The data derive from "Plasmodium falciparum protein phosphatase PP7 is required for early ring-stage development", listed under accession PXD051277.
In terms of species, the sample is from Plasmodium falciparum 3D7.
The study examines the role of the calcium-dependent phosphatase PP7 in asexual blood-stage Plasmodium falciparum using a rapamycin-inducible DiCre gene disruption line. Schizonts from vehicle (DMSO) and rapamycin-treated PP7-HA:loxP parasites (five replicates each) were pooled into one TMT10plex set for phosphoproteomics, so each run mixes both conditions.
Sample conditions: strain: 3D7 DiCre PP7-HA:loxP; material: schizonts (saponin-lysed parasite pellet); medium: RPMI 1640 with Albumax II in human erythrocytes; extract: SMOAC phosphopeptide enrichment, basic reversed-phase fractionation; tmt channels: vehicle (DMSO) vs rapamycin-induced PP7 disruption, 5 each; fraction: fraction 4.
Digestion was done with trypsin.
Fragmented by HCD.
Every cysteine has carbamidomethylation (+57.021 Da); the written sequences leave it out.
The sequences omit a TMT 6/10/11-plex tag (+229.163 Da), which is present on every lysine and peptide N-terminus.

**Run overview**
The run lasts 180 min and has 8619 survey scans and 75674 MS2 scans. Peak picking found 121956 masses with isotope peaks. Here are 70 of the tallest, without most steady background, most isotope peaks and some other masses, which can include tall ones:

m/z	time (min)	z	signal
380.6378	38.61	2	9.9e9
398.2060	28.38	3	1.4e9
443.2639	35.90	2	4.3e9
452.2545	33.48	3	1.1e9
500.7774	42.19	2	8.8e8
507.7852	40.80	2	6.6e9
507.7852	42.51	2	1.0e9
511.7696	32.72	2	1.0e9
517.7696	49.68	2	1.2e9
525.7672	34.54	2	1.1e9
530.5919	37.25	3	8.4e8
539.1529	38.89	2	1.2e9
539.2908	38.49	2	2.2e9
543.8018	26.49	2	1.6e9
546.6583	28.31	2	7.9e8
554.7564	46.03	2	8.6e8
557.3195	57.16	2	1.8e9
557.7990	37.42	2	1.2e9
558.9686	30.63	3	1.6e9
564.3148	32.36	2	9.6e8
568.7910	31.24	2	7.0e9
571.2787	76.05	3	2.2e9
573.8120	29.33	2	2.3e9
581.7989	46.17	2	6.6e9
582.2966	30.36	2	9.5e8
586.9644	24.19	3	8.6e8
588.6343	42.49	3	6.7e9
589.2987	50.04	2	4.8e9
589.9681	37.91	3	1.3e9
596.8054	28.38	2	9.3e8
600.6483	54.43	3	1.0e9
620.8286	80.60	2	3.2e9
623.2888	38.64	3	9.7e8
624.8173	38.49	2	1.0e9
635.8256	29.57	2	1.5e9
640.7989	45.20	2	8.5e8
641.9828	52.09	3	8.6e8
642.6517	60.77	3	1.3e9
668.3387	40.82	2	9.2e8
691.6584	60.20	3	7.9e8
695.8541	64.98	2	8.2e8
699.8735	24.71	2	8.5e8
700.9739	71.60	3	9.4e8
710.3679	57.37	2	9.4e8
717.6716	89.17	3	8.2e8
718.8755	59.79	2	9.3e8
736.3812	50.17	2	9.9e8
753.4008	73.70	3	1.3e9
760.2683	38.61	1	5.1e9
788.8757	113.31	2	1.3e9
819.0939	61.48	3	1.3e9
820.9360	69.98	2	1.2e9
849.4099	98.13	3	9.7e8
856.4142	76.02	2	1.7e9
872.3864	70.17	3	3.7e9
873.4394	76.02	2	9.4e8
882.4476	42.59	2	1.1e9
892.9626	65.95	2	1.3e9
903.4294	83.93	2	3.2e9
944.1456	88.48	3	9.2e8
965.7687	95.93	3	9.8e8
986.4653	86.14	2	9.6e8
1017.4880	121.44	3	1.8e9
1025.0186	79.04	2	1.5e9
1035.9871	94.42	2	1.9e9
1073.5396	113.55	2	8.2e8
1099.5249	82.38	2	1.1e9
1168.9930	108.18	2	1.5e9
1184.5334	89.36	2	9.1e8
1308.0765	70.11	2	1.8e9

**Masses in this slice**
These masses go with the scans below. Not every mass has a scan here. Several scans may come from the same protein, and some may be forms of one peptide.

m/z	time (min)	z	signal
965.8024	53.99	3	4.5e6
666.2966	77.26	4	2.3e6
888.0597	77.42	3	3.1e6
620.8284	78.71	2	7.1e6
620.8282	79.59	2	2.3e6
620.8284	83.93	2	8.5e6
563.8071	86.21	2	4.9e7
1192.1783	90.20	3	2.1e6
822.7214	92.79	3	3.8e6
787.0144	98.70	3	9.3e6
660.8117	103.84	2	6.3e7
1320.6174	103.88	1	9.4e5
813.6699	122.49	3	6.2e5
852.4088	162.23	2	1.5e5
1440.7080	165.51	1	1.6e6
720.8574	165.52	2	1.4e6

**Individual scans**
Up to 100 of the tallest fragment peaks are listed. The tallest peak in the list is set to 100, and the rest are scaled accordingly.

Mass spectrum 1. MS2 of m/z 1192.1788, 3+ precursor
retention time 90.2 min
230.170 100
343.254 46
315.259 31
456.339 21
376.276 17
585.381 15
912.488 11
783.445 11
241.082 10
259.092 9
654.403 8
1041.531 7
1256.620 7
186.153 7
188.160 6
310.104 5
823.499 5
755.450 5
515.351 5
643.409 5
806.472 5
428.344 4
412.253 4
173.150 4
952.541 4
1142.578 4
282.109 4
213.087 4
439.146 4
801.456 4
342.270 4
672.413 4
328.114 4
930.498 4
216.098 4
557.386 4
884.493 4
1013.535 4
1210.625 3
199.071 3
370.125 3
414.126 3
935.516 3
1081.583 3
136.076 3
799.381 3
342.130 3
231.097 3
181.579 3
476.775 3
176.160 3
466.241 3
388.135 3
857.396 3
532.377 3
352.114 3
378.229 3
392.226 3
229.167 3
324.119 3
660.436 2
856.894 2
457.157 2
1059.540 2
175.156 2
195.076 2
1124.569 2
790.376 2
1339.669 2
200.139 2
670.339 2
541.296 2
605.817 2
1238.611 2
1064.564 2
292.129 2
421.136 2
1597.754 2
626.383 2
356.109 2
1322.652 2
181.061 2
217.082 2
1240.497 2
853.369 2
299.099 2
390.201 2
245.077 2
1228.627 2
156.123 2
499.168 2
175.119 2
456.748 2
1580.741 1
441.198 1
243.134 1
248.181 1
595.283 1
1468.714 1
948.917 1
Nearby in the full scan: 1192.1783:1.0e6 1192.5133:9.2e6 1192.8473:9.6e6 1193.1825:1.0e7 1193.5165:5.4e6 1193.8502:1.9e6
Proposed sequence: no confident match

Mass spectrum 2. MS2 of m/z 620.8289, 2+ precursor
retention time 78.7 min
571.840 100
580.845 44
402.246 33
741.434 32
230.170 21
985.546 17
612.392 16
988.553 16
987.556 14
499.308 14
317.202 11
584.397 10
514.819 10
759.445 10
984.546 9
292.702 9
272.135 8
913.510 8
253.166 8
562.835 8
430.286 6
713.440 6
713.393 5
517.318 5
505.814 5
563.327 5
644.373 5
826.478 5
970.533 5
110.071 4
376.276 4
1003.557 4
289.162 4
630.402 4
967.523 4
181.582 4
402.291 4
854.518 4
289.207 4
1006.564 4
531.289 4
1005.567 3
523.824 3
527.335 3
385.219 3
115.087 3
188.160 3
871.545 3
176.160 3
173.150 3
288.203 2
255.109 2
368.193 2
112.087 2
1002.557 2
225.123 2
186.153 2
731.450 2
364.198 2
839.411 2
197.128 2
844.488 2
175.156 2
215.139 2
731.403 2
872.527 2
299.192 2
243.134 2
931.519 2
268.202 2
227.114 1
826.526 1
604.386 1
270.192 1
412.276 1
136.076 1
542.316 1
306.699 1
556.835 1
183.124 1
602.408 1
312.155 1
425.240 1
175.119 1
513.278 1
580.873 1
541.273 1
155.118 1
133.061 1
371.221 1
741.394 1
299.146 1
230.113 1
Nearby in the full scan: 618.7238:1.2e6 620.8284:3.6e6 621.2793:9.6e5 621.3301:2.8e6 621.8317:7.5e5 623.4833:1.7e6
Proposed sequence: SLS[Phospho]IELRN
Confidence in the match: 99%
Also possible: nothing close
From: Formate-nitrite transporter (PF3D7_0316600, O77389)
Ion assignments:
immonium R-NH3	112.087
y1	133.061
int(IE-CO)	215.139
int(IE-H2O)	225.123
cleaved tag	230.170
int(IE)	243.134
int(LR)	270.192
y2-NH3	272.135
y2	289.162
a1	289.207
b1	317.202
y3-NH3	385.219
y3	402.246
a2	402.291
b2-H2O	412.276
b2	430.286
b3-H3PO4	499.308
b7-H3PO4 2+	505.814
y4-H2O	513.278
y4	531.289
p-H3PO4 2+	571.840
b4-H3PO4	612.392
y5	644.373
y6-H3PO4	713.393
b5-H3PO4	741.434
y7-H3PO4	826.478
b5	839.411
b6-H3PO4	854.518

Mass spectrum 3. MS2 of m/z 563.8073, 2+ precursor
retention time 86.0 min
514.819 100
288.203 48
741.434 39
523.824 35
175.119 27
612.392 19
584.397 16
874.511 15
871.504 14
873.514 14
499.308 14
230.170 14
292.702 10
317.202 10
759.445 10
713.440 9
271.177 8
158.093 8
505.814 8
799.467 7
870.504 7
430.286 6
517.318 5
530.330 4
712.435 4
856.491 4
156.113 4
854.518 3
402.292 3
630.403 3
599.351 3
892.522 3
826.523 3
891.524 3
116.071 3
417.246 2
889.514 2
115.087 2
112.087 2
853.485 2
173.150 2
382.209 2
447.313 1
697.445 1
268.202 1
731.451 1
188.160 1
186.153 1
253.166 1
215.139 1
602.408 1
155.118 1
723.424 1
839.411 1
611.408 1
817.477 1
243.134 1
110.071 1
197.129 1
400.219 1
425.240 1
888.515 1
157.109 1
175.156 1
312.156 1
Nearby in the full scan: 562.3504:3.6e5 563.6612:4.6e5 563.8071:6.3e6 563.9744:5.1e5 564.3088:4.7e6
Against scan 2, the neutral mass is about 114.04 Da lighter. The peaks in common include scan 2's b1, b2 and b5. Moved by the same mass: scan 2's y2 to 175.119 (y1 here), y3 to 288.203 (y2 here), y4 to 417.246 (y3 here), y5 to 530.330 (y4 here).
Proposed sequence: SLS[Phospho]IELR
Confidence in the match: 99%
Also possible: nothing close
From: Formate-nitrite transporter (PF3D7_0316600, O77389)
Ion assignments:
immonium R-NH3	112.087
y1-H2O	157.109
y1-NH3	158.093
y1	175.119
int(IE-CO)	215.139
cleaved tag	230.170
int(IE)	243.134
y2-NH3	271.177
y2	288.203
b1	317.202
y3-NH3	400.219
a2	402.292
y3	417.246
b2	430.286
b3-H3PO4	499.308
p-H3PO4 2+	514.819
y4	530.330
y5-H3PO4	599.351
b4-H3PO4	612.392
y6-H3PO4	712.435
b5-H3PO4	741.434
b5	839.411
b6-H3PO4	854.518

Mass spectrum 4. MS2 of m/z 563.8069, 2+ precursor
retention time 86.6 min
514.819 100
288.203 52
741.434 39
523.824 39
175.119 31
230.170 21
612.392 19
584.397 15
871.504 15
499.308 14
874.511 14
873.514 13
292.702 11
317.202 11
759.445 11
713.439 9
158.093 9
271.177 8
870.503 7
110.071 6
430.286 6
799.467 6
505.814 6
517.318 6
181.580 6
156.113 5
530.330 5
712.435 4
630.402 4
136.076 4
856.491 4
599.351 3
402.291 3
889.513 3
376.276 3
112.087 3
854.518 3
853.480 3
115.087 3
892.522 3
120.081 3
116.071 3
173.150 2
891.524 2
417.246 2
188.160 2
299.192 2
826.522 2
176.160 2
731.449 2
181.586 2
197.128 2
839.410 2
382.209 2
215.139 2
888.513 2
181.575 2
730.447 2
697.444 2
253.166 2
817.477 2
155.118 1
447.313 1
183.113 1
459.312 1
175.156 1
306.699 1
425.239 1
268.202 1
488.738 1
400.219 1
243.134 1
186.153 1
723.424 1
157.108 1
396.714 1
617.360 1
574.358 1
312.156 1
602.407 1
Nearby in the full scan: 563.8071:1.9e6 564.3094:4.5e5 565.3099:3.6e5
Same precursor as scan 3. Shared peaks include scan 3's b1, b2, b5, y1, y2, y3 and y4.
Proposed sequence: SLS[Phospho]IELR
Confidence in the match: 98%
Also possible: nothing close
From: Formate-nitrite transporter (PF3D7_0316600, O77389)
Ion assignments:
immonium R-NH3	112.087
y1-H2O	157.108
y1-NH3	158.093
y1	175.119
int(IE-CO)	215.139
cleaved tag	230.170
int(IE)	243.134
y2-NH3	271.177
y2	288.203
b1	317.202
y3-NH3	400.219
a2	402.291
y3	417.246
b2	430.286
b3-H3PO4	499.308
p-H3PO4 2+	514.819
y4	530.330
y5-H3PO4	599.351
b4-H3PO4	612.392
y6-H3PO4	712.435
b5-H3PO4	741.434
b5	839.410
b6-H3PO4	854.518

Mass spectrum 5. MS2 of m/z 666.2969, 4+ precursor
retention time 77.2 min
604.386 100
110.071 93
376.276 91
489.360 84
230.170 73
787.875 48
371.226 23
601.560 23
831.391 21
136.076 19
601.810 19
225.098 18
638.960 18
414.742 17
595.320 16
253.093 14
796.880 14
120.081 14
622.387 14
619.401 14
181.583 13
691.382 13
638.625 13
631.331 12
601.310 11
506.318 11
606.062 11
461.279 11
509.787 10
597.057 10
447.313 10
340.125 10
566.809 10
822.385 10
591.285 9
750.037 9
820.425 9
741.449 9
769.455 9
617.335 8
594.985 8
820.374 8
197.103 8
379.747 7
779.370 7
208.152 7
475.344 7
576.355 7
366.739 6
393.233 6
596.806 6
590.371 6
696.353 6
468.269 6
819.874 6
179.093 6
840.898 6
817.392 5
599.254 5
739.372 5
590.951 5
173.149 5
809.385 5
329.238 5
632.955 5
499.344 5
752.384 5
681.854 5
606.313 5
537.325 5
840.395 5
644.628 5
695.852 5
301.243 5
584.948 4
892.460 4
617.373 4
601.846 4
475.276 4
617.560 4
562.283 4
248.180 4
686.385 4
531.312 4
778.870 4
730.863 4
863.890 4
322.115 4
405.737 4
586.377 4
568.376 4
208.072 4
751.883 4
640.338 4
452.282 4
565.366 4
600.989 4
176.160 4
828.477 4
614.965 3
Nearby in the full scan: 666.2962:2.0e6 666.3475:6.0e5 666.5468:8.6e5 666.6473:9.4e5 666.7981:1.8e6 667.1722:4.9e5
Proposed sequence: M[Oxidation]RLGFY[Phospho]S[Phospho]NEESDSHDIK
Confidence in the match: 35%
Also possible: M[Oxidation]RLGFY[Phospho]SNEES[Phospho]DSHDIK (prob. 30%); M[Oxidation]RLGFYS[Phospho]NEES[Phospho]DSHDIK (prob. 15%); something unlisted (prob. 20%)
Positional isomers that this scan does not fully resolve.
From: Uncharacterized protein (PF3D7_1425800, Q8ILK5), if the peptide is right
Ion assignments (top candidate):
immonium H	110.071
immonium F	120.081
immonium Y	136.076
cleaved tag	230.170
int(DSH-H2O)	322.115
int(DSH)	340.125
y4 2+	371.226
y1	376.276
y5-H2O 2+	405.737
y5 2+	414.742
y2	489.360
y3-H2O	586.377
y3	604.386
b4-NH3	686.385
y4	741.449
y5	828.477

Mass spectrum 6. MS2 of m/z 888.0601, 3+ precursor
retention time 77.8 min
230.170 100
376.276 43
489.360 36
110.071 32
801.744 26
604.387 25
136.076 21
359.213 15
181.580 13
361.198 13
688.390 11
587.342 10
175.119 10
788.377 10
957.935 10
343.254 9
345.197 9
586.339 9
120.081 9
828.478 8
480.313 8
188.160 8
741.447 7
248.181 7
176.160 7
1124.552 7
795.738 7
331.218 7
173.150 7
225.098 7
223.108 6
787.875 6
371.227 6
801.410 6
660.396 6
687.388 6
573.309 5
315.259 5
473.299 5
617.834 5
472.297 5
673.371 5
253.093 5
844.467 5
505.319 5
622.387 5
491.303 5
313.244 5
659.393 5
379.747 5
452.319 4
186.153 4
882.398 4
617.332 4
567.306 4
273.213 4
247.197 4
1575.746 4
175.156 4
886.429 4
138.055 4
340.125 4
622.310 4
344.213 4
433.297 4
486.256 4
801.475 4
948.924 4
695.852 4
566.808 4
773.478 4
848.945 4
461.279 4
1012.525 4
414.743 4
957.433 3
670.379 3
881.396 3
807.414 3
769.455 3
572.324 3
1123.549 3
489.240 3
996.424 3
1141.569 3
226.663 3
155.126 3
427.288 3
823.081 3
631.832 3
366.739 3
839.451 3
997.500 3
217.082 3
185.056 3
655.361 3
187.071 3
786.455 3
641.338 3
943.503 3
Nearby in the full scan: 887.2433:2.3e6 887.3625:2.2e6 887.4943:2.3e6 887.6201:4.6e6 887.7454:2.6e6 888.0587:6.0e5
Proposed sequence: M[Oxidation]RLGFY[Phospho]SNEES[Phospho]DSHDIK
Confidence in the match: 65%
Also possible: M[Oxidation]RLGFYS[Phospho]NEES[Phospho]DSHDIK (prob. 15%); M[Oxidation]RLGFY[Phospho]S[Phospho]NEESDSHDIK (prob. 15%)
Positional isomers that this scan does not fully resolve.
From: Uncharacterized protein (PF3D7_1425800, Q8ILK5)
Ion assignments (top candidate):
immonium H	110.071
immonium F	120.081
immonium Y	136.076
cleaved tag	230.170
int(DSH)	340.125
y4 2+	371.227
y1	376.276
y5 2+	414.743
y2	489.360
y3	604.387
y4	741.447
y5	828.478
y6	943.503
y7-H3PO4	1012.525
y8-H3PO4	1141.569

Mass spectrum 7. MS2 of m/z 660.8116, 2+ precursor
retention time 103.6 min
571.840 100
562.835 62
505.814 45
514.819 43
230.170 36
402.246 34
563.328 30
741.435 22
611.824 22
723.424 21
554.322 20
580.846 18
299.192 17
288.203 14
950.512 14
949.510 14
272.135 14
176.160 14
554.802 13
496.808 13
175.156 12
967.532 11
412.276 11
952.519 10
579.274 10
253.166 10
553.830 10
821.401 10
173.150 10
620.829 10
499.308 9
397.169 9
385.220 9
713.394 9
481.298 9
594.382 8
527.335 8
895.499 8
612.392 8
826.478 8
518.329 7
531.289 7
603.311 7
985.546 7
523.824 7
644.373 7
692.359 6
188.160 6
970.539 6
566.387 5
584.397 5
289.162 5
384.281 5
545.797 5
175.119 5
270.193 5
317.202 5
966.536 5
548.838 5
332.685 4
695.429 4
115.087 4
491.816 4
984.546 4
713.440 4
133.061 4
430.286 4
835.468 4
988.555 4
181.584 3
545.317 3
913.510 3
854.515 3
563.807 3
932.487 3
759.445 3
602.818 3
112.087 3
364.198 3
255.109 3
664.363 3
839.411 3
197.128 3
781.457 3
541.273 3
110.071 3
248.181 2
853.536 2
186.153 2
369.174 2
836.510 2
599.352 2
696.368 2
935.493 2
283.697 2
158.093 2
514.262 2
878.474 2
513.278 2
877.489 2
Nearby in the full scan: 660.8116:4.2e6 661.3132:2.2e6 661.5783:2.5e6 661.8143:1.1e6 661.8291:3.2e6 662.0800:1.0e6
Against scan 2, the neutral mass is about 79.97 Da heavier. Shared peaks include scan 2's y1, y2, y3, y4 and y5. Shifted by that mass: that scan's b1 to 397.169.
Proposed sequence: S[Phospho]LS[Phospho]IELRN
Confidence in the match: 99%
Also possible: nothing close
From: Formate-nitrite transporter (PF3D7_0316600, O77389)
Ion assignments:
immonium R-NH3	112.087
y1	133.061
cleaved tag	230.170
y2-NH3	272.135
y2	289.162
a1	369.174
y3-NH3	385.220
b1	397.169
y3	402.246
b2-H3PO4	412.276
y4-H2O	513.278
y4-NH3	514.262
y4	531.289
b7-H3PO4 2+	545.797
b3-H3PO4	579.274
p-H3PO4 2+	611.824
y5	644.373
b4-H3PO4	692.359
y6-H3PO4	713.394
b5-H3PO4	821.401
y7-H3PO4	826.478

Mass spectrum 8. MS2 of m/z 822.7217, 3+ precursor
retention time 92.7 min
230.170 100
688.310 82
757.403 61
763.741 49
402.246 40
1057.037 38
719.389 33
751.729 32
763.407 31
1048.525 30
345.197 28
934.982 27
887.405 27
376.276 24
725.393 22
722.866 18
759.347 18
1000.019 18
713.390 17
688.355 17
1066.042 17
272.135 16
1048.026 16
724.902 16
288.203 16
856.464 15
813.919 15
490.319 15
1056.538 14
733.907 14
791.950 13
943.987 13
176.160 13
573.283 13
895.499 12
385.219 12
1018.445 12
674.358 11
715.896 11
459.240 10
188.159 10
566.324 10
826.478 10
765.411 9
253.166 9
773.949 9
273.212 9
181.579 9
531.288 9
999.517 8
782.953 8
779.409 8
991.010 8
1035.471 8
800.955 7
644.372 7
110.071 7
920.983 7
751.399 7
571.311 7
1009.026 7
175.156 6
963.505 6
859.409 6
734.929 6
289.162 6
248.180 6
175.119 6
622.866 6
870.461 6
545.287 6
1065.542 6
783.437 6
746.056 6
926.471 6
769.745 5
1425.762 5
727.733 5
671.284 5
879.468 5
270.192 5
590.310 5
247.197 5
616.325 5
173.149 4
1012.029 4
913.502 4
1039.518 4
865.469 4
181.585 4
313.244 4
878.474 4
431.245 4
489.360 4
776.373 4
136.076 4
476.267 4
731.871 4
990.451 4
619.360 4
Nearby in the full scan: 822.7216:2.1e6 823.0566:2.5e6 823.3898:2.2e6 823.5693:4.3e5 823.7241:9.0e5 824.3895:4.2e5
Against scan 7, the neutral mass is about 1145.53 Da heavier. Recurring here: that scan's y2, y3, y4 and y5.
Proposed sequence: DNNDAQMKS[Phospho]LS[Phospho]IELRN
Confidence in the match: 99%
Also possible: nothing close
From: Formate-nitrite transporter (PF3D7_0316600, O77389)
Ion assignments:
cleaved tag	230.170
y2-NH3	272.135
y2	289.162
b1	345.197
y3-NH3	385.219
y3	402.246
a2	431.245
b2	459.240
y4	531.288
a3	545.287
b3	573.283
y5	644.372
b4-NH3	671.284
b4	688.310
b8 2+	688.355
y6-H3PO4	713.390
b9-H3PO4 2+	722.866
b5	759.347
b10-H3PO4 2+	779.409
y7-H3PO4	826.478
a6	859.409
b6	887.405
a7	990.451
b7	1018.445

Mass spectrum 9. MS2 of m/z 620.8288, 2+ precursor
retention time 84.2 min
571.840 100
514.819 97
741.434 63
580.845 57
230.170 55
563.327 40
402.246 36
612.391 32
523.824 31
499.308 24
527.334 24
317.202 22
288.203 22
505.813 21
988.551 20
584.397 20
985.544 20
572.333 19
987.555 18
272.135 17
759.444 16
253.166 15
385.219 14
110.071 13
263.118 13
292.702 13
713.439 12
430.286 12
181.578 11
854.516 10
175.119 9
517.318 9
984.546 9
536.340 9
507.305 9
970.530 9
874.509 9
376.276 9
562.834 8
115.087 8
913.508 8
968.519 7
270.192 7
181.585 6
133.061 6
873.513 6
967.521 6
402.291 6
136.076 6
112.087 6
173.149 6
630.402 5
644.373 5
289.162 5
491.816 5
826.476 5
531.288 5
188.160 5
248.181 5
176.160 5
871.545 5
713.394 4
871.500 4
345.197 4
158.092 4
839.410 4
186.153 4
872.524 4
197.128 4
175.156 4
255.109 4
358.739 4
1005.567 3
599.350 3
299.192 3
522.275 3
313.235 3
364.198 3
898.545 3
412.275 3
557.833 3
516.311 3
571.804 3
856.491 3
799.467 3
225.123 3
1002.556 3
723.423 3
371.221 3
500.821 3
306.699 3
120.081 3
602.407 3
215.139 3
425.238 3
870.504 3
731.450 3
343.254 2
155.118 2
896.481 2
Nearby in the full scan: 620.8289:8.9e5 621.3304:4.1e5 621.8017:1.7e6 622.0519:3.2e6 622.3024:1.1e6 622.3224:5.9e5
The same precursor as scan 2, but 6 min later. The peaks in common include scan 2's b1, b2, b5, y1, y2, y3, y4 and y5.
Proposed sequence: SLS[Phospho]IELRN
Confidence in the match: 99%
Also possible: nothing close
From: Formate-nitrite transporter (PF3D7_0316600, O77389)
Ion assignments:
immonium R-NH3	112.087
y1	133.061
cleaved tag	230.170
y2-NH3	272.135
y2	289.162
b1	317.202
y3-NH3	385.219
y3	402.246
a2	402.291
b2-H2O	412.275
b2	430.286
b3-H3PO4	499.308
b7-H3PO4 2+	505.813
y4	531.288
p-H3PO4 2+	571.840
b4-H3PO4	612.391
y5	644.373
y6-H3PO4	713.394
b5-H3PO4	741.434
y7-H3PO4	826.476
b5	839.410
b6-H3PO4	854.516

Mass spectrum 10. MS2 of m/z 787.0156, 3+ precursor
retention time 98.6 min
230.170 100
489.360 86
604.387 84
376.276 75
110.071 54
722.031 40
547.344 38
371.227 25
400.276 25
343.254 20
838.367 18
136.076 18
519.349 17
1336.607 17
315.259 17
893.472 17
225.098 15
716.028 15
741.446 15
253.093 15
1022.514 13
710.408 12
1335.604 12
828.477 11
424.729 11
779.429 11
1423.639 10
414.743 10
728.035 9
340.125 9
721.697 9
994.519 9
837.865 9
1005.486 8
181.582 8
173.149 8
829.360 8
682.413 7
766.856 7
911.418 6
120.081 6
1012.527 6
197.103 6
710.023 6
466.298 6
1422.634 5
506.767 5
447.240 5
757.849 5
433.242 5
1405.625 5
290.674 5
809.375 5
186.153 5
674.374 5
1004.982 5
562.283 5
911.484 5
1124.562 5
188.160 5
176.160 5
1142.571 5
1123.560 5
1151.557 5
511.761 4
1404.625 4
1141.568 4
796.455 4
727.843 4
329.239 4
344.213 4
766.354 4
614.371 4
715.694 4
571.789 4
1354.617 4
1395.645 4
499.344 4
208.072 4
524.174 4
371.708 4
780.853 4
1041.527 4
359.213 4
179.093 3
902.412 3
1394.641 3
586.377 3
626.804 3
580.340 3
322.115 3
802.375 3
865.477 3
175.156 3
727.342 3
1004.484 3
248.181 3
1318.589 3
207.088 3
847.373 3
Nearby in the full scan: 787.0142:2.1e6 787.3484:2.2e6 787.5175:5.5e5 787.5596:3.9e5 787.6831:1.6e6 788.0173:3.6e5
Proposed sequence: LGFYS[Phospho]NEES[Phospho]DSHDIK
Confidence in the match: 99%
Also possible: nothing close
From: Uncharacterized protein (PF3D7_1425800, Q8ILK5)
Ion assignments:
immonium H	110.071
immonium F	120.081
immonium Y	136.076
int(SH-CO)	197.103
int(SH-H2O)	207.088
int(SH)	225.098
cleaved tag	230.170
int(HD)	253.093
a1	315.259
int(DSH-H2O)	322.115
int(DSH)	340.125
b1	343.254
y4 2+	371.227
y1	376.276
b2	400.276
y5 2+	414.743
y2	489.360
y7-H3PO4 2+	506.767
a3	519.349
b3	547.344
y3-H2O	586.377
y3	604.387
a4	682.413
b4	710.408
y4	741.446
b5-H3PO4	779.429
y5	828.477
b6-H3PO4	893.472
y7-H3PO4	1012.527
b7-H3PO4	1022.514
y8-H3PO4	1141.568
y8-H3PO4 M+1	1142.571
b8-H3PO4	1151.557

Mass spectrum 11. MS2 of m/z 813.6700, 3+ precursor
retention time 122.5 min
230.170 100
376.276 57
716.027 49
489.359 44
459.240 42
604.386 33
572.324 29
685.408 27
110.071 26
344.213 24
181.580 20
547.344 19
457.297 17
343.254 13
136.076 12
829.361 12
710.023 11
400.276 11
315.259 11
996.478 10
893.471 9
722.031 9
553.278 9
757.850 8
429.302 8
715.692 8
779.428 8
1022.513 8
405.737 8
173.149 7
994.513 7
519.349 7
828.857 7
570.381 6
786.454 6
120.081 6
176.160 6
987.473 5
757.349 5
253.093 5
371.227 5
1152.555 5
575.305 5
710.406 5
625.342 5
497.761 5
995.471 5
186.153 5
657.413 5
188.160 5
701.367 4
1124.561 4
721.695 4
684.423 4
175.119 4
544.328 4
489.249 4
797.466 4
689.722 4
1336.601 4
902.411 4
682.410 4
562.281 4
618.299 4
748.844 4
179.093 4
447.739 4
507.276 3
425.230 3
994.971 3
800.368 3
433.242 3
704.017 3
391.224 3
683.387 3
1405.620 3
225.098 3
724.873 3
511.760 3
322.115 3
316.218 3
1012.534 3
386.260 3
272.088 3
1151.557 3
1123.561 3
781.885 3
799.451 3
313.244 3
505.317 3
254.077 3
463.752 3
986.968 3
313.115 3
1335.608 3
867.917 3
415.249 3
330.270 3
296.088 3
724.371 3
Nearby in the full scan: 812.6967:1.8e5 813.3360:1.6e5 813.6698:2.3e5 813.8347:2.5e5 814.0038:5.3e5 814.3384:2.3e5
Against scan 10, the neutral mass is about 79.96 Da heavier. Shared peaks include that scan's b1, b2, b3, b4, y1, y2, y3 and y4 2+.
Proposed sequence: LGFYS[Phospho]NEES[Phospho]DS[Phospho]HDIK
Confidence in the match: 98%
Also possible: nothing close
From: Uncharacterized protein (PF3D7_1425800, Q8ILK5)
Ion assignments:
immonium H	110.071
immonium F	120.081
immonium Y	136.076
cleaved tag	230.170
a1	315.259
b1	343.254
y4 2+	371.227
y1	376.276
b2	400.276
y5-H3PO4 2+	405.737
y2	489.359
a3	519.349
b3	547.344
y3	604.386
a4	682.410
b4	710.406
b5-H3PO4	779.428
b6-H3PO4	893.471
b7-H3PO4	1022.513
b8-H3PO4	1151.557

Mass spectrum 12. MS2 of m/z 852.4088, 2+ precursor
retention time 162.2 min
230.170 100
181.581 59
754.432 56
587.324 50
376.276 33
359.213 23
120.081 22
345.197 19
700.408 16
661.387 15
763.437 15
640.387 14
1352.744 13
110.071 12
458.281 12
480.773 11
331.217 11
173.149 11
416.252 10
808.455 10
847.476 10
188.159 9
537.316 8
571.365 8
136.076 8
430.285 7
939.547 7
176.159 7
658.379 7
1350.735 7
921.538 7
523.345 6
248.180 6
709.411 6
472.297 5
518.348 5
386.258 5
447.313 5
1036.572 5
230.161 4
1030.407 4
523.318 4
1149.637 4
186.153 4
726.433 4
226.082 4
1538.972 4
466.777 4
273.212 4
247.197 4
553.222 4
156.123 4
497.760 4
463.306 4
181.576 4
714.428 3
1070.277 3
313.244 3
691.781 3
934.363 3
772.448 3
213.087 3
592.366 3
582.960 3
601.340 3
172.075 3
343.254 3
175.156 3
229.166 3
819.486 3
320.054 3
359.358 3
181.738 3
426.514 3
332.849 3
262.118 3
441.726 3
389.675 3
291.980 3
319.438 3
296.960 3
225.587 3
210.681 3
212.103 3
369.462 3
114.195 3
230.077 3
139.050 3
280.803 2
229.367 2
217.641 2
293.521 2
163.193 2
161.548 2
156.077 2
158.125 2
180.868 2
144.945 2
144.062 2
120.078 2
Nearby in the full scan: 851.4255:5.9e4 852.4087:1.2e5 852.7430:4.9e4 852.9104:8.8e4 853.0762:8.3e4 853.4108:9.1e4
Proposed sequence: ELDLFS[Phospho]S[Phospho]FK
Confidence in the match: 99%
Also possible: nothing close
From: Uncharacterized protein (PF3D7_1425800, Q8ILK5)
Ion assignments:
immonium F	120.081
cleaved tag	230.170
a1	331.217
b1	359.213
y1	376.276
b2	472.297
y2	523.345
b3	587.324
y3-H3PO4	592.366
b4	700.408
a5	819.486
b5	847.476

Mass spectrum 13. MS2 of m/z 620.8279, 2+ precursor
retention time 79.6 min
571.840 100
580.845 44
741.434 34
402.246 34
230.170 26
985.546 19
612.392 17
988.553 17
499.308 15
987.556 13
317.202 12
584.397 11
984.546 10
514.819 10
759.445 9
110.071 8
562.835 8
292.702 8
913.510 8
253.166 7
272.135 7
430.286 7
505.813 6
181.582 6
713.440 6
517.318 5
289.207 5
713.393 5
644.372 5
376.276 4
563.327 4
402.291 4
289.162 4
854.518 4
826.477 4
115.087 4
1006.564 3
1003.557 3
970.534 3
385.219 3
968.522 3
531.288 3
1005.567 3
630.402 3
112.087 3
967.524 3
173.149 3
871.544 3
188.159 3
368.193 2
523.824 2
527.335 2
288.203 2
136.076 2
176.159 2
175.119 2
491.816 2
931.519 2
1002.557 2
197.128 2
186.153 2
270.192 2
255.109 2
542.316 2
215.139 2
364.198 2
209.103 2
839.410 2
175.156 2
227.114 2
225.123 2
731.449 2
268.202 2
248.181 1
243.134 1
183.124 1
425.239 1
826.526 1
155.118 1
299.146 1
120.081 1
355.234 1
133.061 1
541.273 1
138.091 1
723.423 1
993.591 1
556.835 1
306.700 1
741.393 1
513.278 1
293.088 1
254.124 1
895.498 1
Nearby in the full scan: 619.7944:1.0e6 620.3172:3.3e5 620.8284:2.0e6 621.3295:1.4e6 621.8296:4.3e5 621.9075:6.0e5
Same precursor as scan 9, but 5 min earlier. Recurring here: scan 9's b1, b2, b5, y1, y2, y3, y4 and y5.
Proposed sequence: SLS[Phospho]IELRN
Confidence in the match: 99%
Also possible: nothing close
From: Formate-nitrite transporter (PF3D7_0316600, O77389)
Ion assignments:
immonium R-NH3	112.087
y1	133.061
int(IE-CO)	215.139
int(IE-H2O)	225.123
cleaved tag	230.170
int(IE)	243.134
int(LR)	270.192
y2-NH3	272.135
y2	289.162
a1	289.207
b1	317.202
y3-NH3	385.219
y3	402.246
a2	402.291
b2	430.286
b3-H3PO4	499.308
b7-H3PO4 2+	505.813
y4-H2O	513.278
y4	531.288
p-H3PO4 2+	571.840
b4-H3PO4	612.392
y5	644.372
y6-H3PO4	713.393
b5-H3PO4	741.434
y7-H3PO4	826.477
b5	839.410
b6-H3PO4	854.518

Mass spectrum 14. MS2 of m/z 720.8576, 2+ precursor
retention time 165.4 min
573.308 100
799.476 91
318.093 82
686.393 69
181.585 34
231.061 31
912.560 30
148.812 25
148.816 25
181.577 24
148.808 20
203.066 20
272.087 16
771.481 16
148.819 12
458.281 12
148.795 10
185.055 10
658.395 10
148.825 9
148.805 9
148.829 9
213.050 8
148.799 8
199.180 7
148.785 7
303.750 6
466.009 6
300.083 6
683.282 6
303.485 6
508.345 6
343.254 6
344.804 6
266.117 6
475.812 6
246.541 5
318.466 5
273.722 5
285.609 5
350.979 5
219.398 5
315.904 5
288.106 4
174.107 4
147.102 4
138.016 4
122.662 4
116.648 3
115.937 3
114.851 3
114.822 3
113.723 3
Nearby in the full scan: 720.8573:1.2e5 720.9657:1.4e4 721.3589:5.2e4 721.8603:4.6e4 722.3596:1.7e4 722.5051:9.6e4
Proposed sequence: LDDLLLIDS[Phospho]D
Confidence in the match: 99%
Also possible: nothing close
From: CCR4-associated factor 16, putative (PF3D7_1434000, Q8ILC3)
Ion assignments:
y2-H3PO4	203.066
int(DD)	231.061
y3-H3PO4	318.093
b1	343.254
b2	458.281
b3	573.308
a4	658.395
b4	686.393
a5	771.481
b5	799.476
b6	912.560

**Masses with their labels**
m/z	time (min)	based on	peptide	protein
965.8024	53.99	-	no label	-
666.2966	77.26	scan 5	M[Oxidation]RLGFY[Phospho]S[Phospho]NEESDSHDIK (only a guess)	Uncharacterized protein (Q8ILK5), if the peptide is right
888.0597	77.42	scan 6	M[Oxidation]RLGFY[Phospho]SNEES[Phospho]DSHDIK (site uncertain)	Uncharacterized protein (Q8ILK5)
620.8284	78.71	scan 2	SLS[Phospho]IELRN	PF3D7_0316600
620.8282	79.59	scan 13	SLS[Phospho]IELRN	PF3D7_0316600
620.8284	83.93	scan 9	SLS[Phospho]IELRN	PF3D7_0316600
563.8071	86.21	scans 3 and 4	SLS[Phospho]IELR	PF3D7_0316600
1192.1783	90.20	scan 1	no label	-
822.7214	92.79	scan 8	DNNDAQMKS[Phospho]LS[Phospho]IELRN	PF3D7_0316600
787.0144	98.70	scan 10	LGFYS[Phospho]NEES[Phospho]DSHDIK	Uncharacterized protein (Q8ILK5)
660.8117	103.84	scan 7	S[Phospho]LS[Phospho]IELRN	PF3D7_0316600
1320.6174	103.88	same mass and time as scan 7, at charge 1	S[Phospho]LS[Phospho]IELRN	PF3D7_0316600
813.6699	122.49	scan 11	LGFYS[Phospho]NEES[Phospho]DS[Phospho]HDIK	Uncharacterized protein (Q8ILK5)
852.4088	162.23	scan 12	ELDLFS[Phospho]S[Phospho]FK	Uncharacterized protein (Q8ILK5)
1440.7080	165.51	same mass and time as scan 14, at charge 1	LDDLLLIDS[Phospho]D	CCR4-associated factor 16, putative (Q8ILC3)
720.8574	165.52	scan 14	LDDLLLIDS[Phospho]D	CCR4-associated factor 16, putative (Q8ILC3)

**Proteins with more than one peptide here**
- Scans 2, 3, 4, 7, 8, 9 and 13: 3 peptides of Formate-nitrite transporter (PF3D7_0316600, O77389). These scans cover residues 294-309 of its 309 residues.
- Scans 6, 10, 11 and 12: 3 peptides of Uncharacterized protein (PF3D7_1425800, Q8ILK5). These scans cover residues 350-358 and 473-489 of its 966 residues. Scan 5 may belong here too.